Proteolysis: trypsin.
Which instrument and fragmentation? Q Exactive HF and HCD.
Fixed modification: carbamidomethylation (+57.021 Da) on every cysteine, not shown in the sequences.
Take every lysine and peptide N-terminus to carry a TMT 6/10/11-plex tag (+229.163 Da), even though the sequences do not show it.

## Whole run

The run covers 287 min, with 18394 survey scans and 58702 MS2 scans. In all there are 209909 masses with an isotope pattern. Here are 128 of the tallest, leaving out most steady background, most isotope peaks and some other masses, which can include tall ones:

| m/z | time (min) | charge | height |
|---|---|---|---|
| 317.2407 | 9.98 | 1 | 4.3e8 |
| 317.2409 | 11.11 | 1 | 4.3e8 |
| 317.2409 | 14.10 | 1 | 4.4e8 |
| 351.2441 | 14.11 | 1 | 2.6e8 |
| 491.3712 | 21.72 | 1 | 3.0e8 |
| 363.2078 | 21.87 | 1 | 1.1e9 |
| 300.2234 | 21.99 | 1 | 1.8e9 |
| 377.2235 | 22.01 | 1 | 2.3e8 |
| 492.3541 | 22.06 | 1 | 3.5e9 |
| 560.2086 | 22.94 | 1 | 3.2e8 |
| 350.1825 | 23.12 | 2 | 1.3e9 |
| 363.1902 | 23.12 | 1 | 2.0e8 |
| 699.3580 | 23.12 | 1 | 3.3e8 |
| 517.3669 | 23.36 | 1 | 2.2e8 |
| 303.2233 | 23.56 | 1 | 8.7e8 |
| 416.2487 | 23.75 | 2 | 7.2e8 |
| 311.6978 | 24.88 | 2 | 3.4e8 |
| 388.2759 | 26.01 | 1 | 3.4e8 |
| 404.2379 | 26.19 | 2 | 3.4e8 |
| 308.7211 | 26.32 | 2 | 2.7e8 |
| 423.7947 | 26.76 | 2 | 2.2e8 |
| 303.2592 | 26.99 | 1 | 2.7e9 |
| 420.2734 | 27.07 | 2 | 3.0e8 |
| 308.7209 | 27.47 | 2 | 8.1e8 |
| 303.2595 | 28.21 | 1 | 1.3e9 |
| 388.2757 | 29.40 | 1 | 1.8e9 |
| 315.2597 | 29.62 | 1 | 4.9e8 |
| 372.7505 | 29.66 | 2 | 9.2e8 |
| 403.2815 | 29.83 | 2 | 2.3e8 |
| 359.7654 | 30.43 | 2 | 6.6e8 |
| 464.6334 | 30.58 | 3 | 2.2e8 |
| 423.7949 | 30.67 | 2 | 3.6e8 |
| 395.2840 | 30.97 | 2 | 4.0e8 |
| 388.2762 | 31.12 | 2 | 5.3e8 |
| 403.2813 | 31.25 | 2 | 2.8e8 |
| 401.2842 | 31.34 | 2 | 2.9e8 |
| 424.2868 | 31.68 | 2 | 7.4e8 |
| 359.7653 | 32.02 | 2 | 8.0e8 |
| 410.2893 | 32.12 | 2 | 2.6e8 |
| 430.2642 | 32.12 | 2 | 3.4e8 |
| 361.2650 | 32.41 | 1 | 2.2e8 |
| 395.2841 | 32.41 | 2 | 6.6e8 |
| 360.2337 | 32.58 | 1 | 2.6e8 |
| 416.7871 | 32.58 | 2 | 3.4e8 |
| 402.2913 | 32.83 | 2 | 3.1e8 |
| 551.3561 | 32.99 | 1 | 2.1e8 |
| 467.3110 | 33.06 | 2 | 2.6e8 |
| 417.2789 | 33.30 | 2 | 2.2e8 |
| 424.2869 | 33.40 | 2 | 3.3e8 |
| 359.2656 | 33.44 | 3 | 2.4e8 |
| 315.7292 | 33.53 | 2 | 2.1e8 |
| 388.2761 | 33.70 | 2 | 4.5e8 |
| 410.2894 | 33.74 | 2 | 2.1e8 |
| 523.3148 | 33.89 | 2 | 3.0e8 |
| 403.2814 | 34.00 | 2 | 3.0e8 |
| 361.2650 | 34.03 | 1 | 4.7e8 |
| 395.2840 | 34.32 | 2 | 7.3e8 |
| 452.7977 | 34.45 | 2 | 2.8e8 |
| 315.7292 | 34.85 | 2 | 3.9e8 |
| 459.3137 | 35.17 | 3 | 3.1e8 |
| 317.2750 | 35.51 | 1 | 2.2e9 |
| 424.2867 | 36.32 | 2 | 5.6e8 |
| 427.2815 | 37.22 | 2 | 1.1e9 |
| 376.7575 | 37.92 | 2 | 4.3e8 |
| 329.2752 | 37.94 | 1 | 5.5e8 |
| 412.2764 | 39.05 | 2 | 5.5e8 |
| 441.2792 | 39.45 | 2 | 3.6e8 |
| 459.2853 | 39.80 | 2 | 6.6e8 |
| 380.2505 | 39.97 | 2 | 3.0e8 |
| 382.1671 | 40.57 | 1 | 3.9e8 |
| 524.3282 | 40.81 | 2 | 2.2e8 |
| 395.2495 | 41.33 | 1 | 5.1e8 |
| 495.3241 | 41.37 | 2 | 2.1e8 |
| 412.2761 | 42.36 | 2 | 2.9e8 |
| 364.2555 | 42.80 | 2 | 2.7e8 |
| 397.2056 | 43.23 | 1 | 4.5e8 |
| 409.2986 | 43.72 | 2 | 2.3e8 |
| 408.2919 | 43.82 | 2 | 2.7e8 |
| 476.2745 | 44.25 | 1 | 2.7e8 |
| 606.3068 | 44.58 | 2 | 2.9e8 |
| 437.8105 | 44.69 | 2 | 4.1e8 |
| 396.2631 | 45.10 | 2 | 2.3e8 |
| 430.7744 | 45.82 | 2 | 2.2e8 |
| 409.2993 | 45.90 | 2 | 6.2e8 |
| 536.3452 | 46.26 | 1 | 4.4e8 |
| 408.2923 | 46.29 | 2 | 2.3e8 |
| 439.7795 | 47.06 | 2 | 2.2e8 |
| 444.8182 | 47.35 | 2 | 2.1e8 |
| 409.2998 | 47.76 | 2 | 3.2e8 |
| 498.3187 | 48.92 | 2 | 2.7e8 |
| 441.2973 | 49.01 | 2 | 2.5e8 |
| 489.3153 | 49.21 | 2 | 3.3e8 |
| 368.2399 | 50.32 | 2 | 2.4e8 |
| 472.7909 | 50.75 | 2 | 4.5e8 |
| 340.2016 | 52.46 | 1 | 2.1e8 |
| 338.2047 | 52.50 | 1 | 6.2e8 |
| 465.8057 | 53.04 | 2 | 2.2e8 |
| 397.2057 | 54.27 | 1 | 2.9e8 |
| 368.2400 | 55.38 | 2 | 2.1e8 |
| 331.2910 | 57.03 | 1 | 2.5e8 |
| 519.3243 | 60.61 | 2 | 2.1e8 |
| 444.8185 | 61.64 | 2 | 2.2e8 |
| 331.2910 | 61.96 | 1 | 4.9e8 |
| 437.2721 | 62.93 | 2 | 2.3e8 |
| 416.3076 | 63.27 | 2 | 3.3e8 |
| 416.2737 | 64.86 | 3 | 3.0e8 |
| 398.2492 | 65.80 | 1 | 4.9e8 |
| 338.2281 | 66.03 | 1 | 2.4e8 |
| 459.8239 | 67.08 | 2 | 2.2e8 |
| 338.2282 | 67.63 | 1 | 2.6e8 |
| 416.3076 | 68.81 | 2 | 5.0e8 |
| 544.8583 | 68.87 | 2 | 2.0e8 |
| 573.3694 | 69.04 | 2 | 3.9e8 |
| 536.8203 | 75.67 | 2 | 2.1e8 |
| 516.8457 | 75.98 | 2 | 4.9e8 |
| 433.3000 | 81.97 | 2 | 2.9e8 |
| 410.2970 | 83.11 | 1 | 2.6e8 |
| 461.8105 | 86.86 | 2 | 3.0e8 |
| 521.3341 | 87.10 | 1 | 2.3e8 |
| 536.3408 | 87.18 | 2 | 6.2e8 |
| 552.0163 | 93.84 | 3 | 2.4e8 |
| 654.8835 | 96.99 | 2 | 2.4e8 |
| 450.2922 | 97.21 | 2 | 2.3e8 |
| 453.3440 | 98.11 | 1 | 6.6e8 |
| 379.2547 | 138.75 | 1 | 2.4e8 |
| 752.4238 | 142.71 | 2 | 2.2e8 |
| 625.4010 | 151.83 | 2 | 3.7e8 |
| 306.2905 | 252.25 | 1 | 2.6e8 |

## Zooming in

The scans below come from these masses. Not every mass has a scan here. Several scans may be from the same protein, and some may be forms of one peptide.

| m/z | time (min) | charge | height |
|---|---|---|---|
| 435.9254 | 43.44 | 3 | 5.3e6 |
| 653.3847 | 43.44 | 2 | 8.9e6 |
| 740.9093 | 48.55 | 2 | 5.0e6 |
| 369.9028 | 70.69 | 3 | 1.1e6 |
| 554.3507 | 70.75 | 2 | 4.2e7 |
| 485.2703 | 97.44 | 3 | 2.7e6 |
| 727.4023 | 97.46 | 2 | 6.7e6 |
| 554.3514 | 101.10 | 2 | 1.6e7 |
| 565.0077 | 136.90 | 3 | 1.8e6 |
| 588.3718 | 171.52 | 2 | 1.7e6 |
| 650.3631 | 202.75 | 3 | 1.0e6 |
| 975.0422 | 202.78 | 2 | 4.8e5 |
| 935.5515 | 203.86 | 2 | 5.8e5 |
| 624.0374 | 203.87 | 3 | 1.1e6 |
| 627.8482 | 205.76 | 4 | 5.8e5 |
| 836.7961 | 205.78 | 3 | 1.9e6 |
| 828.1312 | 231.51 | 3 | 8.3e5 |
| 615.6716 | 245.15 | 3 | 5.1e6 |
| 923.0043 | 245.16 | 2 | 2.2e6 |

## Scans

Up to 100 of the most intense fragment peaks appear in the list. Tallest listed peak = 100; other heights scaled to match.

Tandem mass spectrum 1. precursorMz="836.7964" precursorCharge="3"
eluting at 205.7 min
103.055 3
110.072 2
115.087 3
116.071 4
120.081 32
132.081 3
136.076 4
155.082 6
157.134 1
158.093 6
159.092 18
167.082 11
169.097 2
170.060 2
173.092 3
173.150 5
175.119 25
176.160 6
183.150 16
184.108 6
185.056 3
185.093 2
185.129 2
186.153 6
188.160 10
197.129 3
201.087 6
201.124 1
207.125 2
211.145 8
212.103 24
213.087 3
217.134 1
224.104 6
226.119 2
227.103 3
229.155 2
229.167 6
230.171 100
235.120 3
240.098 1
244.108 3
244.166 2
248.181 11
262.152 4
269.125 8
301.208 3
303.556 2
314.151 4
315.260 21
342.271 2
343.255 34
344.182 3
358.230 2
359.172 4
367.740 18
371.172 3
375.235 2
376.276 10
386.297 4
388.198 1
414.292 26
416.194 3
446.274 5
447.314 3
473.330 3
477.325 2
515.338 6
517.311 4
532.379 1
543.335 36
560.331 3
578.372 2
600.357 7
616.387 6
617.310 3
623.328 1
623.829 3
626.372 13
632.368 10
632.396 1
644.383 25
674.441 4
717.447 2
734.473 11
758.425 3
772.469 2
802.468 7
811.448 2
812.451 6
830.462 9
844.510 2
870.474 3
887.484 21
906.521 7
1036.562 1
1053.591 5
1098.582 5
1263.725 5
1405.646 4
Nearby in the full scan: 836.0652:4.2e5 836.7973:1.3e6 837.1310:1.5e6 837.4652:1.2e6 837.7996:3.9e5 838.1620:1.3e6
Best hit: LAETWGPNFPIFGDTTKR
Certainty: 99%
Alternative assignments: -
Marked peaks:
120.08: imm(F)
155.08: int GP
158.09: y1-NH3
159.09: imm(W)
173.09: int AE-CO
175.12: y1
183.15: int PI-CO
184.11: int PN-CO
201.09: int AE
211.15: int PI
212.10: int PN
230.17: tag ion
244.11: int WG
269.13: int GPN
315.26: a1
343.26: b1
359.17: int PNF
367.74: y4++
386.30: a2
414.29: b2
416.19: int GPNF
515.34: a3
532.38: y2
543.34: b3
616.39: a4
626.37: b4-H2O
632.37: y9++
644.38: b4
717.45: y4-NH3
734.47: y4
802.47: a5
811.45: y12++
812.45: b5-H2O
830.46: b5
887.48: b6
906.52: y6
1036.56: y7-NH3
1053.59: y7
1098.58: b8
1263.73: y9
Further peaks fit a co-eluting peptide: NEGSSEDGDDEAEVAAALAALSR (3+), giving y2 262.15, y3 375.24, y4 446.27, y5 517.31, b4 617.31, y8 772.47

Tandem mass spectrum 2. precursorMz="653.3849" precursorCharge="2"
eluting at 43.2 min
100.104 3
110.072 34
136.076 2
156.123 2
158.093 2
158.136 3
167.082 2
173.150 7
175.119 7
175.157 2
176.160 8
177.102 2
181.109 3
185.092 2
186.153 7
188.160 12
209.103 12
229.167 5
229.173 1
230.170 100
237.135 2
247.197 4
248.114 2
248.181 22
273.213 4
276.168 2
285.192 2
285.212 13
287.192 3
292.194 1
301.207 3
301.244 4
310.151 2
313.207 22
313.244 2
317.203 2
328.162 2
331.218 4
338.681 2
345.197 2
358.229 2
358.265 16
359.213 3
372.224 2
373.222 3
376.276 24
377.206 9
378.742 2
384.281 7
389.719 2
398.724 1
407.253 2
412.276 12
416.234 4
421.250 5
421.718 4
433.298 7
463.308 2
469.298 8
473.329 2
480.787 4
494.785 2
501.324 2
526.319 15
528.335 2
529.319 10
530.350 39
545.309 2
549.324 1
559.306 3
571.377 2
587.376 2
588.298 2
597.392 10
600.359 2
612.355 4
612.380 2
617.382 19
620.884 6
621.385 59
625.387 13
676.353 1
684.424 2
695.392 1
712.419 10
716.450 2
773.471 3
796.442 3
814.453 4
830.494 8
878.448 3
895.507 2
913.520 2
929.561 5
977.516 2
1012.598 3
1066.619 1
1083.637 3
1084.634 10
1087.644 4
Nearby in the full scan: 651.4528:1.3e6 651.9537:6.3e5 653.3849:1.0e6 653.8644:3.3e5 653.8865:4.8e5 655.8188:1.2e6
Best hit: M[Oxidation]VGGVSPGK
Certainty: 99%
Alternative assignments: -
Marked peaks:
230.17: tag ion
358.27: y1-H2O
376.28: y1
377.21: b1
412.28: b2-CH4SO
433.30: y2
469.30: b3-CH4SO
526.32: b4-CH4SO
530.35: y3
600.36: y4-NH3
617.38: y4
621.39: prec-CH4SO++
625.39: b5-CH4SO
712.42: b6-CH4SO
716.45: y5
773.47: y6
830.49: y7
929.56: y8

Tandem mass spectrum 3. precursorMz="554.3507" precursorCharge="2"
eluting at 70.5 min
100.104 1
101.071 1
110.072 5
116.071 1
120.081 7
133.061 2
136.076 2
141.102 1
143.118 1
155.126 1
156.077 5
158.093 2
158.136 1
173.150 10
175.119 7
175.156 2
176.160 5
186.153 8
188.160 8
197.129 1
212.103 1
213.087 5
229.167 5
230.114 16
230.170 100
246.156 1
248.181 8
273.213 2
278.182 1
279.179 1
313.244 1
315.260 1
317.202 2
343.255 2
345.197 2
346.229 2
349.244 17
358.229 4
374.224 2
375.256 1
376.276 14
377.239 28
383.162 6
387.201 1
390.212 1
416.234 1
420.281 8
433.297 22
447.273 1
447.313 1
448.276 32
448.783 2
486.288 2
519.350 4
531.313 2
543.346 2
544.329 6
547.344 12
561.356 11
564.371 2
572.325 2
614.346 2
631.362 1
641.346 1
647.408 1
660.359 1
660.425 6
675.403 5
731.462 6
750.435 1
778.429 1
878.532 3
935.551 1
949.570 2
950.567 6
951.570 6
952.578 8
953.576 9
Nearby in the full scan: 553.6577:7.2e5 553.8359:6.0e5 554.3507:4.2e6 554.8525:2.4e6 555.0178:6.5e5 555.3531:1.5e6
Best hit: FAGLGGK
Certainty: 65%
Alternative assignments: FALGGGK (20%)
Marked peaks (best match):
120.08: imm(F)
230.17: tag ion
349.24: a1
376.28: y1
377.24: b1
420.28: a2
433.30: y2
448.28: b2
647.41: a5
660.43: y5
675.40: b5
731.46: y6

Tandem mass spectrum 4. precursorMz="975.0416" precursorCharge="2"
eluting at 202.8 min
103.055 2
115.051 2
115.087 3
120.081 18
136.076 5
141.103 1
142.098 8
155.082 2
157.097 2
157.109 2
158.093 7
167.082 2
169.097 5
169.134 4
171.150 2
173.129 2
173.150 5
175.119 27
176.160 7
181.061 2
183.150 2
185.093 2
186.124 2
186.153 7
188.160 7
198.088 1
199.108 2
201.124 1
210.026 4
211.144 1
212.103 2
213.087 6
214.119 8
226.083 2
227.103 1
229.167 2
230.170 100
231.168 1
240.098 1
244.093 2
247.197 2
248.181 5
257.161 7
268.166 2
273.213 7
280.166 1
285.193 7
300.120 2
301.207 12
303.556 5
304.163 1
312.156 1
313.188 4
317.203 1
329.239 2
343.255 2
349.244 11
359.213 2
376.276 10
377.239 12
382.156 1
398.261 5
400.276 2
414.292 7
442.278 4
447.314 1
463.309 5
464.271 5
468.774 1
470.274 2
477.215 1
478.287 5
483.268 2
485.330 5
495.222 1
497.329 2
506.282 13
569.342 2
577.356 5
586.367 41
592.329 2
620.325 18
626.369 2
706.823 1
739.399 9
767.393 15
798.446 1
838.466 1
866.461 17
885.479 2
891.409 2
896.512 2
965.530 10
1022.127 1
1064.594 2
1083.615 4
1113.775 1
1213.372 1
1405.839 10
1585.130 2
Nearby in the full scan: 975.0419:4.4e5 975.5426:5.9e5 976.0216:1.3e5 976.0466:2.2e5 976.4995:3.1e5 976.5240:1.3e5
Best hit: FENFVVVSPDVGGVVR
Certainty: 99%
Alternative assignments: -
Marked peaks:
120.08: imm(F)
157.11: y1-H2O
158.09: y1-NH3
175.12: y1
214.12: int VGG
230.17: tag ion
257.16: y2-NH3
300.12: int SPD
312.16: int PDV
313.19: int VGGV
349.24: a1
377.24: b1
470.27: y5-NH3
478.29: a2
506.28: b2
569.34: y6-NH3
586.37: y6
592.33: a3
620.33: b3
739.40: a4
767.39: b4
798.45: y8
838.47: a5
866.46: b5
885.48: y9
965.53: b6
1064.59: b7
1083.62: y11

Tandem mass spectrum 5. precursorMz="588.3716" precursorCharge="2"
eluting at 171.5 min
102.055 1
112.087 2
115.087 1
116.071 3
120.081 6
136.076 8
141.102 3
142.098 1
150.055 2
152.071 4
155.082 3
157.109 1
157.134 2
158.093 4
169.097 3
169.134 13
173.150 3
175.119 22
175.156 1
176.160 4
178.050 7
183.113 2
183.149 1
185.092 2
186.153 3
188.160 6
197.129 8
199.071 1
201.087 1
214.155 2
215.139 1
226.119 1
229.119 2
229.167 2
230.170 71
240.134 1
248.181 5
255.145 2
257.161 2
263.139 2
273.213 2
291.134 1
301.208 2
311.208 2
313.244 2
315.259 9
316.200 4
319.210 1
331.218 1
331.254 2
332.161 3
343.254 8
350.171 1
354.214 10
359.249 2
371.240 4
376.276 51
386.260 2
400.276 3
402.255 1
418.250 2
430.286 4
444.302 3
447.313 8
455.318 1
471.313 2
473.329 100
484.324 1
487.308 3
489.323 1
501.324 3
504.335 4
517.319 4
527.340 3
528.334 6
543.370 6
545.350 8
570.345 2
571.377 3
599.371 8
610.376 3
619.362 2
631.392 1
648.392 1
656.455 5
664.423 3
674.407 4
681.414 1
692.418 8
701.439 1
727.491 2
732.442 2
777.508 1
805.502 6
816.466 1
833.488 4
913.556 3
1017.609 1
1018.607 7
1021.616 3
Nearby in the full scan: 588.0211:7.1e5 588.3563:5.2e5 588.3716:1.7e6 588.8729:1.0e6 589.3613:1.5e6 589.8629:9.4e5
Best hit: ITTFLPVR
Certainty: 99%
Alternative assignments: -
Marked peaks:
112.09: imm(R-NH3)
120.08: imm(F)
157.11: y1-H2O
158.09: y1-NH3
175.12: y1
230.17: tag ion
257.16: y2-NH3
315.26: a1
316.20: y5++
343.25: b1
354.21: y3-NH3
371.24: y3
444.30: b2
484.32: y4
527.34: b3-H2O
545.35: b3
631.39: y5
664.42: a4
674.41: b4-H2O
692.42: b4
732.44: y6
777.51: a5
805.50: b5
816.47: y7-NH3
833.49: y7
Further peaks fit a co-eluting peptide: SLLLAEGPAAYAK (3+), giving y1 376.28, b2 430.29, y2 447.31, b3 543.37, y3 610.38, b4 656.46, y4 681.41, b5 727.49, b7 913.56

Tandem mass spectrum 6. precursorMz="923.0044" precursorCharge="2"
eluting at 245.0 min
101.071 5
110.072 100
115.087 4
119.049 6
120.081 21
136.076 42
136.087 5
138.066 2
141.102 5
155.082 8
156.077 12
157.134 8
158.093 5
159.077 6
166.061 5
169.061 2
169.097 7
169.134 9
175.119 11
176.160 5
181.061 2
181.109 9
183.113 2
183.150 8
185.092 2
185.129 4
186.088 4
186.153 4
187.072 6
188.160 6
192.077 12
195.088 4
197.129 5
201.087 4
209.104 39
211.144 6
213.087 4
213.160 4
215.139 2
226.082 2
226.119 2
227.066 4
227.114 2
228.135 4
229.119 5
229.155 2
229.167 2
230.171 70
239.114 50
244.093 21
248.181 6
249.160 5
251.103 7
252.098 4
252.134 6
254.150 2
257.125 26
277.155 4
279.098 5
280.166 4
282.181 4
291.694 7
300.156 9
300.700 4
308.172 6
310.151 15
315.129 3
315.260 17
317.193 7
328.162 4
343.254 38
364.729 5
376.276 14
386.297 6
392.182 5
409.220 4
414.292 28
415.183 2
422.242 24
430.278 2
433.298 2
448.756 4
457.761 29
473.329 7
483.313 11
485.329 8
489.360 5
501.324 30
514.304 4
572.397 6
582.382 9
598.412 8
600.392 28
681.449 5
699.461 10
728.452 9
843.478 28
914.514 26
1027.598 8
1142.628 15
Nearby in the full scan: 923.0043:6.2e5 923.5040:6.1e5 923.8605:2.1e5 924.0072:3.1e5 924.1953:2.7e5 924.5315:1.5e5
Best hit: LGTVQDAIDYIVAHT
Certainty: 99%
Alternative assignments: -
Marked peaks:
101.07: imm(Q)
110.07: imm(H)
136.08: imm(Y)
157.13: int AI-CO
159.08: int GT
181.11: int AH-CO
185.13: int AI
187.07: int DA
209.10: int AH
213.16: int IV
228.14: int VQ
229.12: int ID
230.17: tag ion
239.11: y2-H2O
244.09: int QD
249.16: int YI-CO
251.10: int DY-CO
257.13: y2
277.16: int YI
279.10: int DY
300.16: int DAI
308.17: int VAH
310.15: y3-H2O
315.13: int QDA
315.26: a1
328.16: y3
343.25: b1
392.18: int IDY
409.22: y4-H2O
415.18: int DAID
473.33: a3
483.31: b3-H2O
501.32: b3
572.40: a4
582.38: b4-H2O
600.39: b4
728.45: b5
843.48: b6
914.51: b7
1027.60: b8
1142.63: b9

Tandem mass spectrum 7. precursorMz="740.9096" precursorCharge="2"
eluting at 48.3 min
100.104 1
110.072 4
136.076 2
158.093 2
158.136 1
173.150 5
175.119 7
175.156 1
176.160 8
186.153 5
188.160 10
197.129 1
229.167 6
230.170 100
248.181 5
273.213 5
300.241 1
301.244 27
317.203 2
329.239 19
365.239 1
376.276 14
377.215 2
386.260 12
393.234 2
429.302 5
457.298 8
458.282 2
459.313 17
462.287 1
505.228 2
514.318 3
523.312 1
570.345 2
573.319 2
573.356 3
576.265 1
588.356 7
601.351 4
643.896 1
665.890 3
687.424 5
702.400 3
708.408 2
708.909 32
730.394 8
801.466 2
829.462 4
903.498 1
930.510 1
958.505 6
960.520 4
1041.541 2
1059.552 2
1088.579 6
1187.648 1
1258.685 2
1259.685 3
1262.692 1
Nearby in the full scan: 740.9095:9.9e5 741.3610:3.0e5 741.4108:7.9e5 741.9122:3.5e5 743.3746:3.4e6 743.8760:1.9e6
Best hit: VGAGSEVEM[Oxidation]K
Certainty: 99%
Alternative assignments: -
Marked peaks:
230.17: tag ion
301.24: a1
329.24: b1
376.28: y1
386.26: b2
429.30: a3
457.30: b3
459.31: y2-CH4SO
514.32: b4
523.31: y2
573.36: a5
588.36: y3-CH4SO
601.35: b5
687.42: y4-CH4SO
702.40: a6
708.91: prec-CH4SO++
730.39: b6
801.47: a7
829.46: b7
903.50: y6-CH4SO
930.51: a8
958.51: b8
960.52: y7-CH4SO
1041.54: b9-CH4SO
1088.58: y9-CH4SO

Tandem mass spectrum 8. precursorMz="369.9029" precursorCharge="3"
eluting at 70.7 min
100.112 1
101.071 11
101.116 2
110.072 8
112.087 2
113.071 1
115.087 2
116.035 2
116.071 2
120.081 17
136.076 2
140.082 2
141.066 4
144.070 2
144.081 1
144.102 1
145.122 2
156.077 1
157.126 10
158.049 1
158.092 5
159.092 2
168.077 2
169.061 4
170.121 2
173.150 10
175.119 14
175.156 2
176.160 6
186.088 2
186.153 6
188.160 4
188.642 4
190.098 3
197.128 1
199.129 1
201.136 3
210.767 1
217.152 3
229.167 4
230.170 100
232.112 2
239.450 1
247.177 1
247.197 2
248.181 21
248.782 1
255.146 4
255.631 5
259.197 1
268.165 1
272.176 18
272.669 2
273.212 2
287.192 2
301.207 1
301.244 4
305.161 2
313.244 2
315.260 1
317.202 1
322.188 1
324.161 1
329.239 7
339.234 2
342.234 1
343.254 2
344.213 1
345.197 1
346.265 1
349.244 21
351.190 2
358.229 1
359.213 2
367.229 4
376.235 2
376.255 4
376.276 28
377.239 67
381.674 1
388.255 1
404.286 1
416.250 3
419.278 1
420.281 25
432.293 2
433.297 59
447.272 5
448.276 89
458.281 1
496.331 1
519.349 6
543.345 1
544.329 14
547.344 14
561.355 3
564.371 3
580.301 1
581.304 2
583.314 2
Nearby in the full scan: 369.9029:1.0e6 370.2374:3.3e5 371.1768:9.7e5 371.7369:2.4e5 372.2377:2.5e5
Best hit: FAGLGGK
Certainty: 50%
Alternative assignments: FALGGGK (5%)
Marked peaks (best match):
120.08: imm(F)
188.64: y1++
217.15: y2++
230.17: tag ion
349.24: a1
376.28: y1
377.24: b1
420.28: a2
433.30: y2
448.28: b2

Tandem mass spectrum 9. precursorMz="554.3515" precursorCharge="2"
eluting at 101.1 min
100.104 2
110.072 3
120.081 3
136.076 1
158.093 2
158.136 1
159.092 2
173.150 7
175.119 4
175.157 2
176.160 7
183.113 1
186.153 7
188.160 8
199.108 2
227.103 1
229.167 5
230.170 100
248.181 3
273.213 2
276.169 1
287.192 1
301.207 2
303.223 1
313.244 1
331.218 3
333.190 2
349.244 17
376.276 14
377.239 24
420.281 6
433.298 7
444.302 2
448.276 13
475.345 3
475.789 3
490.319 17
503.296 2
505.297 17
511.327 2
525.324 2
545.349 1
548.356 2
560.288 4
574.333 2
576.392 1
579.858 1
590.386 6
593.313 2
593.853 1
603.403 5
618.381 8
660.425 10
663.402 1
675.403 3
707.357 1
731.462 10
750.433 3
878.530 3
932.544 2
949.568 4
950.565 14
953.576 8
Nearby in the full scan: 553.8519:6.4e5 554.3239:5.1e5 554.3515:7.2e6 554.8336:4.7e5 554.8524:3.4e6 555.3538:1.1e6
Best hit: FAGLGGK
Certainty: 99%
Alternative assignments: -
Marked peaks:
120.08: imm(F)
230.17: tag ion
349.24: a1
376.28: y1
377.24: b1
420.28: a2
433.30: y2
448.28: b2
490.32: y3
505.30: b3
545.35: prec-H2O++
590.39: a4
603.40: y4
618.38: b4
660.43: y5
675.40: b5
731.46: y6

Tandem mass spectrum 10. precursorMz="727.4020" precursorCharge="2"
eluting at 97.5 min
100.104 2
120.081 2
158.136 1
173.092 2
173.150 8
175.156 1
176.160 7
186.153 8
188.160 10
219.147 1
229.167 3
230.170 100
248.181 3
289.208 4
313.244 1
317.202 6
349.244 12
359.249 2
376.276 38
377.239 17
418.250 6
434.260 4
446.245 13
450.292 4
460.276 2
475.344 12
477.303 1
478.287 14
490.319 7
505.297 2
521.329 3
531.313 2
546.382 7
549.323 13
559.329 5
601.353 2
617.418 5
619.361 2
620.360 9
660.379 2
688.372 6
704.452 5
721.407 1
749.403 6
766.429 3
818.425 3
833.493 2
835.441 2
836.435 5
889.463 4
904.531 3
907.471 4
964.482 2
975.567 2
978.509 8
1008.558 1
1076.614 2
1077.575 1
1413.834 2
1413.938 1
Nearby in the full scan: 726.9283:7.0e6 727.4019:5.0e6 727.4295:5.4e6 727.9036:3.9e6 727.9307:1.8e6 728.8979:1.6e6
Best hit: SELEFENK
Certainty: 99%
Alternative assignments: -
Marked peaks:
120.08: imm(F)
230.17: tag ion
289.21: a1
317.20: b1
359.25: y1-NH3
376.28: y1
418.25: a2
446.25: b2
490.32: y2
559.33: b3
601.35: y3-H2O
619.36: y3
660.38: a4
688.37: b4
749.40: y4-NH3
766.43: y4
835.44: b5
964.48: b6
1008.56: y6
Further peaks fit a co-eluting peptide: FTAAESAAVK (2+), giving y2 475.34, b2 478.29, y3 546.38, b3 549.32, y4 617.42, b4 620.36, y5 704.45, y6 833.49, b6 836.44, y7 904.53, b7 907.47, y8 975.57, b8 978.51, y9 1076.61, b9 1077.58

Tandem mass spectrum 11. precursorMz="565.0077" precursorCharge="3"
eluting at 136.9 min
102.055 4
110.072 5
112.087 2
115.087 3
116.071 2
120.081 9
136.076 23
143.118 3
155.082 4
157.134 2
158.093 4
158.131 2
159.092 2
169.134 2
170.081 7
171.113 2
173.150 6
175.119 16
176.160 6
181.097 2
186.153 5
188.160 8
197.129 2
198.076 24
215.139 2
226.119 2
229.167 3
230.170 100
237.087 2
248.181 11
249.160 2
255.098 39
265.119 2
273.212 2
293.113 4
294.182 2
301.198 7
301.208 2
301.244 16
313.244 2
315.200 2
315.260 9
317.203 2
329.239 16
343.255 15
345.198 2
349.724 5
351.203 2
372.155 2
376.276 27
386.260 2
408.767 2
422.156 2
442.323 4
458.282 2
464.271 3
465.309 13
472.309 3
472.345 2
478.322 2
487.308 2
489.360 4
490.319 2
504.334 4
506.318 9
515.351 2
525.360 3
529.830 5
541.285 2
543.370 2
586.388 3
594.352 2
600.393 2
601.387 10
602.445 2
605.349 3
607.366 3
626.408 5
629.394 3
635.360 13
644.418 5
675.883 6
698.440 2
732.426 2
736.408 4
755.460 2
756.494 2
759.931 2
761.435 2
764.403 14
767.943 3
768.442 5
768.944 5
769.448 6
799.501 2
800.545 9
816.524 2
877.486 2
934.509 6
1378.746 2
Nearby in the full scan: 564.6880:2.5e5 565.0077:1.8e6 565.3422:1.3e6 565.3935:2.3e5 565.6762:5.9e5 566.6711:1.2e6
Best hit: LYEELGLNKR
Certainty: 99%
Alternative assignments: -
Marked peaks:
102.06: imm(E)
112.09: imm(R-NH3)
136.08: imm(Y)
158.09: y1-NH3
175.12: y1
230.17: tag ion
315.20: y3-NH3++
315.26: a1
343.26: b1
408.77: y5++
422.16: int YEE
465.31: y6++
478.32: a2
506.32: b2
515.35: y2-NH3
529.83: y7++
594.35: y8++
607.37: a3
629.39: y3-NH3
635.36: b3
675.88: y9++
736.41: a4
764.40: b4
799.50: y5-NH3
816.52: y5
877.49: b5
934.51: b6

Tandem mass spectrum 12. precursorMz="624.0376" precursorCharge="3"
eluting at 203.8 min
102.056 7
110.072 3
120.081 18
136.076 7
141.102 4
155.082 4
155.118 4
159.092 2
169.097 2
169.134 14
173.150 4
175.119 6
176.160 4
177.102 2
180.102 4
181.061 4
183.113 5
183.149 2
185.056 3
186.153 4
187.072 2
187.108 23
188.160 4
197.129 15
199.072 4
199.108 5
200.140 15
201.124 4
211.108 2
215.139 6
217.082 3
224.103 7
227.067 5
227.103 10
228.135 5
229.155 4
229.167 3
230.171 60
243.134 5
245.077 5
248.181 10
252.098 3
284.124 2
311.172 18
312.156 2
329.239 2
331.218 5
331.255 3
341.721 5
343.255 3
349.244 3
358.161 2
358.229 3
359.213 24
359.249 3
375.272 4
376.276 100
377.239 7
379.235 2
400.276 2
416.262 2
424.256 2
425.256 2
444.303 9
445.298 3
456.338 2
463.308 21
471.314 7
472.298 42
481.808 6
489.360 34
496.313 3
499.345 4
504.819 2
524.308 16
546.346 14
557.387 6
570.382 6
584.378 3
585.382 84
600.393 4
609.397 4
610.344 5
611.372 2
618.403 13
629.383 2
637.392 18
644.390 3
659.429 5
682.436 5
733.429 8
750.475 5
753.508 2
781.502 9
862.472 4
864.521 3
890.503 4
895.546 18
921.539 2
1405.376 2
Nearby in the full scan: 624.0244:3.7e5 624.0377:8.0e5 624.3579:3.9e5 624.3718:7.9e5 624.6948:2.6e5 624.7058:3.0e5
Best hit: EILPVNIEDELK
Certainty: 99%
Alternative assignments: -
Marked peaks:
102.06: imm(E)
169.13: int PV-CO
197.13: int PV
200.14: int NI-CO
215.14: int IE-CO
217.08: int ED-CO
227.07: int ED-H2O
228.14: int NI
230.17: tag ion
243.13: int IE
245.08: int ED
311.17: int PVN
331.22: a1
358.16: int IED
359.21: b1
359.25: y1-NH3
376.28: y1
424.26: int LPVN
444.30: a2
472.30: b2
489.36: y2
557.39: a3
585.38: b3
600.39: y3-H2O
618.40: y3
682.44: b4
733.43: y4
753.51: a5
781.50: b5
862.47: y5
895.55: b6

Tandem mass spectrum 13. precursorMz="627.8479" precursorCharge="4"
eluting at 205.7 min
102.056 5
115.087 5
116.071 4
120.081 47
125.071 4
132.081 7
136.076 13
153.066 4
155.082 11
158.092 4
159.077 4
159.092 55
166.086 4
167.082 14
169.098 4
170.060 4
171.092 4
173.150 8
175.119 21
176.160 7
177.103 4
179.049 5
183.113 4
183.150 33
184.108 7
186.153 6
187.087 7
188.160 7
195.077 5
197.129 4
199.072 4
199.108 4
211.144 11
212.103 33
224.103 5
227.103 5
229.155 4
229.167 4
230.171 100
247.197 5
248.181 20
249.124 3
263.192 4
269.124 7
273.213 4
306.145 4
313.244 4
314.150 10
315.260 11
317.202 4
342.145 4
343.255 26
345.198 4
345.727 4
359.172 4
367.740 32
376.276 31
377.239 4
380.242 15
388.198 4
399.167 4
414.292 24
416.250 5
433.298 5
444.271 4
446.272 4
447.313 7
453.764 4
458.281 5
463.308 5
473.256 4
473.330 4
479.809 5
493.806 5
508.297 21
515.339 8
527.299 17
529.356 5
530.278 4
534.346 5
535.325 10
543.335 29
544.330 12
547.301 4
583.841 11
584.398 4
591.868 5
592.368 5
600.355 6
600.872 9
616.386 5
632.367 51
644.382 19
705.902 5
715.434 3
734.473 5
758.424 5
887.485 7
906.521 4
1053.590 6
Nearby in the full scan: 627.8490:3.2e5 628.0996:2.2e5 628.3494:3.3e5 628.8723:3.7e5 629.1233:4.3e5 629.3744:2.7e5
Same neutral mass as scan 1, at another charge and at about the same time. Shared peaks include that scan's b4, b6, y1, y4, y4++, y6, y7 and y9++.
Best hit: LAETWGPNFPIFGDTTKR
Certainty: 99%
Alternative assignments: -
Marked peaks:
102.06: imm(E)
120.08: imm(F)
158.09: y1-NH3
159.09: imm(W)
175.12: y1
230.17: tag ion
269.12: int GPN
315.26: a1
343.26: b1
359.17: int PNF
367.74: y4++
414.29: b2
416.25: y5-H2O++
453.76: y6++
515.34: a3
527.30: y7++
543.34: b3
583.84: y8++
616.39: a4
632.37: y9++
644.38: b4
705.90: y10++
734.47: y4
887.49: b6
906.52: y6
1053.59: y7

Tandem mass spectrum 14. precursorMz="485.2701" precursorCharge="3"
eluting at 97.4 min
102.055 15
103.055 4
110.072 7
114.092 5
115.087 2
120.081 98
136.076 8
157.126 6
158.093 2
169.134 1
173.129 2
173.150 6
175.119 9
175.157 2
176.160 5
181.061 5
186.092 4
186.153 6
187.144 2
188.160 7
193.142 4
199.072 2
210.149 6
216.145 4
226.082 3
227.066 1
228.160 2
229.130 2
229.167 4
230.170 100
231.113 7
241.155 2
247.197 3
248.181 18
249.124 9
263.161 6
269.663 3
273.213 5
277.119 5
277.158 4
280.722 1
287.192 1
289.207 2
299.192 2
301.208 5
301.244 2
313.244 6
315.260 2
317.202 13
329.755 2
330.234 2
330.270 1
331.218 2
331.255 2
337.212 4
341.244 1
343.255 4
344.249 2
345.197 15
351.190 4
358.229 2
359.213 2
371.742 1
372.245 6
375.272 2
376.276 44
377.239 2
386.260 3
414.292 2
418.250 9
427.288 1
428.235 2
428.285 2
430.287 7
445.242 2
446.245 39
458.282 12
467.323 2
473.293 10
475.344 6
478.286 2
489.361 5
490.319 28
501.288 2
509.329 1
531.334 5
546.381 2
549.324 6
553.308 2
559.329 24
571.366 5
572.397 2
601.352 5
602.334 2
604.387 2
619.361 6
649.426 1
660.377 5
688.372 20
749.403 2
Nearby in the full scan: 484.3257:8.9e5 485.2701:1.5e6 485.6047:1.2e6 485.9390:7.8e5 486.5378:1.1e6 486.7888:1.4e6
The same neutral mass as scan 10, in a different charge state and at about the same time. Shared peaks include scan 10's b1, b2, b3, b4, y1, y2 and y3.
Best hit: SELEFENK
Certainty: 99%
Alternative assignments: -
Marked peaks:
102.06: imm(E)
120.08: imm(F)
230.17: tag ion
249.12: int EF-CO
277.12: int EF
289.21: a1
317.20: b1
376.28: y1
418.25: a2
428.24: b2-H2O
446.25: b2
473.29: y2-NH3
490.32: y2
531.33: a3
559.33: b3
601.35: y3-H2O
602.33: y3-NH3
619.36: y3
660.38: a4
688.37: b4
749.40: y4-NH3

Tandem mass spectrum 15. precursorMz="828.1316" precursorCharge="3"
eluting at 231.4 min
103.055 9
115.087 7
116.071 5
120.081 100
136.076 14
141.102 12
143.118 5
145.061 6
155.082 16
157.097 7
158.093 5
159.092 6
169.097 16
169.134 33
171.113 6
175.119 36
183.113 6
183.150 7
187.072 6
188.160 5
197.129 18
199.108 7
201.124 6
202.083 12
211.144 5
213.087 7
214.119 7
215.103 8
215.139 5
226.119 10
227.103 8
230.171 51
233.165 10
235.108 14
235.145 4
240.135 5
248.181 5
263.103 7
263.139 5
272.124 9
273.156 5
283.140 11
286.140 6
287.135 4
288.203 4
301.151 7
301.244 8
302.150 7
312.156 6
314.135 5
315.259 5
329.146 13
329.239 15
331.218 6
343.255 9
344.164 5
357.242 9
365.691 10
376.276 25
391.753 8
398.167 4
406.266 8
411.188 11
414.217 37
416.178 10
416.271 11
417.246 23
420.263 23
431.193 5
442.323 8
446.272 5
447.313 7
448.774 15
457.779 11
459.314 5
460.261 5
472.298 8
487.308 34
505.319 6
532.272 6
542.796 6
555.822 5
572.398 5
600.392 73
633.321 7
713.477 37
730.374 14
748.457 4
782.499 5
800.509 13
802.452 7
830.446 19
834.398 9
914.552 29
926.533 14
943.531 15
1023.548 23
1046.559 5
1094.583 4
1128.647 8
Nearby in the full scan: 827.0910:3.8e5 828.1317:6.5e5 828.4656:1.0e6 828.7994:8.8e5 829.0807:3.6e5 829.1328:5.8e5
Best hit: VSALLSGGVDFIAPVPPNDLDR as its M+1 isotope
Certainty: 80%
Alternative assignments: -
Marked peaks:
120.08: imm(F)
158.09: y1-NH3
175.12: y1
202.08: int SGG
214.12: int GGV
230.17: tag ion
272.12: int GVD
301.15: int SGGV
301.24: a1
329.15: int GGVD
329.24: b1
416.27: b2
459.31: a3
487.31: b3
572.40: a4
600.39: b4
713.48: b5
782.50: b6-H2O
800.51: b6
914.55: b8
1128.65: b10

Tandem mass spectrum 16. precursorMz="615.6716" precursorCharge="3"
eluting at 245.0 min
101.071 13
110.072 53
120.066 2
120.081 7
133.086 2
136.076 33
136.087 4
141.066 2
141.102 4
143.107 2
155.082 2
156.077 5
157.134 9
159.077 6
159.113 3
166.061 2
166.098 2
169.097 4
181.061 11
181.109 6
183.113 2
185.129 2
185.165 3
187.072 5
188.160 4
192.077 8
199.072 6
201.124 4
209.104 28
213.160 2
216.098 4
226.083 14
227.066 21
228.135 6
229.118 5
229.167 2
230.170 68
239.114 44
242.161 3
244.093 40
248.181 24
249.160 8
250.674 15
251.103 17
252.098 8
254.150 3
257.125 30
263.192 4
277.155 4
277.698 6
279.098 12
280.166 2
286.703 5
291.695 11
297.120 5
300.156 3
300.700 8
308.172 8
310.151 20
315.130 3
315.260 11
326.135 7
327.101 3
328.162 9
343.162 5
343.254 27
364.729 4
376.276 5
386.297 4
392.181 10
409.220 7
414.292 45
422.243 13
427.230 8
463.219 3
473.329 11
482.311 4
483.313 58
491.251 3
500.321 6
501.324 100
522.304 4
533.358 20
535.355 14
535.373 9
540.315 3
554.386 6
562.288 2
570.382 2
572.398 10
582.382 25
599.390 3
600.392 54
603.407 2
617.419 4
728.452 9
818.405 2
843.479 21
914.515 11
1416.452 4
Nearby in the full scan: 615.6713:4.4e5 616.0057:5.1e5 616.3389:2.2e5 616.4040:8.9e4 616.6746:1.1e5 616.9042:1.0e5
The same neutral mass as scan 6, in a different charge state and at about the same time. The peaks in common include scan 6's b1, b3, b4, b5, b6, b7, y2 and y3.
Best hit: LGTVQDAIDYIVAHT
Certainty: 99%
Alternative assignments: -
Marked peaks:
101.07: imm(Q)
110.07: imm(H)
120.07: y1
136.08: imm(Y)
141.07: int GT-H2O
157.13: int AI-CO
159.08: int GT
181.11: int AH-CO
183.11: int TV-H2O
185.13: int AI
185.17: int IV-CO
187.07: int DA
201.12: int TV
209.10: int AH
213.16: int IV
216.10: int QD-CO
228.14: int VQ
229.12: int ID
230.17: tag ion
239.11: y2-H2O
244.09: int QD
249.16: int YI-CO
251.10: int DY-CO
257.13: y2
277.16: int YI
279.10: int DY
300.16: int DAI
308.17: int VAH
310.15: y3-H2O
315.13: int QDA
315.26: a1
328.16: y3
343.16: int VQD
343.25: b1
392.18: int IDY
409.22: y4-H2O
427.23: y4
463.22: int AIDY
473.33: a3
483.31: b3-H2O
491.25: int DYIV
501.32: b3
522.30: y5-H2O
540.32: y5
572.40: a4
582.38: b4-H2O
600.39: b4
728.45: b5
818.41: y7
843.48: b6
914.52: b7

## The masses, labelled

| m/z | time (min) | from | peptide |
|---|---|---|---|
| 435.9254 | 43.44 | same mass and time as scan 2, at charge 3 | M[Oxidation]VGGVSPGK |
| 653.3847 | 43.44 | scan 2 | M[Oxidation]VGGVSPGK |
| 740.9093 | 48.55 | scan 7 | VGAGSEVEM[Oxidation]K |
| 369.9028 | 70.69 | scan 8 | FAGLGGK (uncertain) |
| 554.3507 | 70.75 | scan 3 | FAGLGGK (uncertain) |
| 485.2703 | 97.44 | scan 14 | SELEFENK |
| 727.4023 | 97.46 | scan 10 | SELEFENK |
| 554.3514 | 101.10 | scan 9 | FAGLGGK |
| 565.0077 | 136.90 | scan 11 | LYEELGLNKR |
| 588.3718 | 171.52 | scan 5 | ITTFLPVR |
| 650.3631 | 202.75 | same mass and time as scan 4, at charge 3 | FENFVVVSPDVGGVVR |
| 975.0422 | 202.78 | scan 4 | FENFVVVSPDVGGVVR |
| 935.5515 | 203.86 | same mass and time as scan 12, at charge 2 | EILPVNIEDELK |
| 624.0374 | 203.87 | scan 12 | EILPVNIEDELK |
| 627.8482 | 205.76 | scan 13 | LAETWGPNFPIFGDTTKR |
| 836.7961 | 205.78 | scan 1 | LAETWGPNFPIFGDTTKR |
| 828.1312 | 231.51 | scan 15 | VSALLSGGVDFIAPVPPNDLDR as its M+1 isotope (uncertain) |
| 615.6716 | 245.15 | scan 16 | LGTVQDAIDYIVAHT |
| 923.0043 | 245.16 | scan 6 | LGTVQDAIDYIVAHT |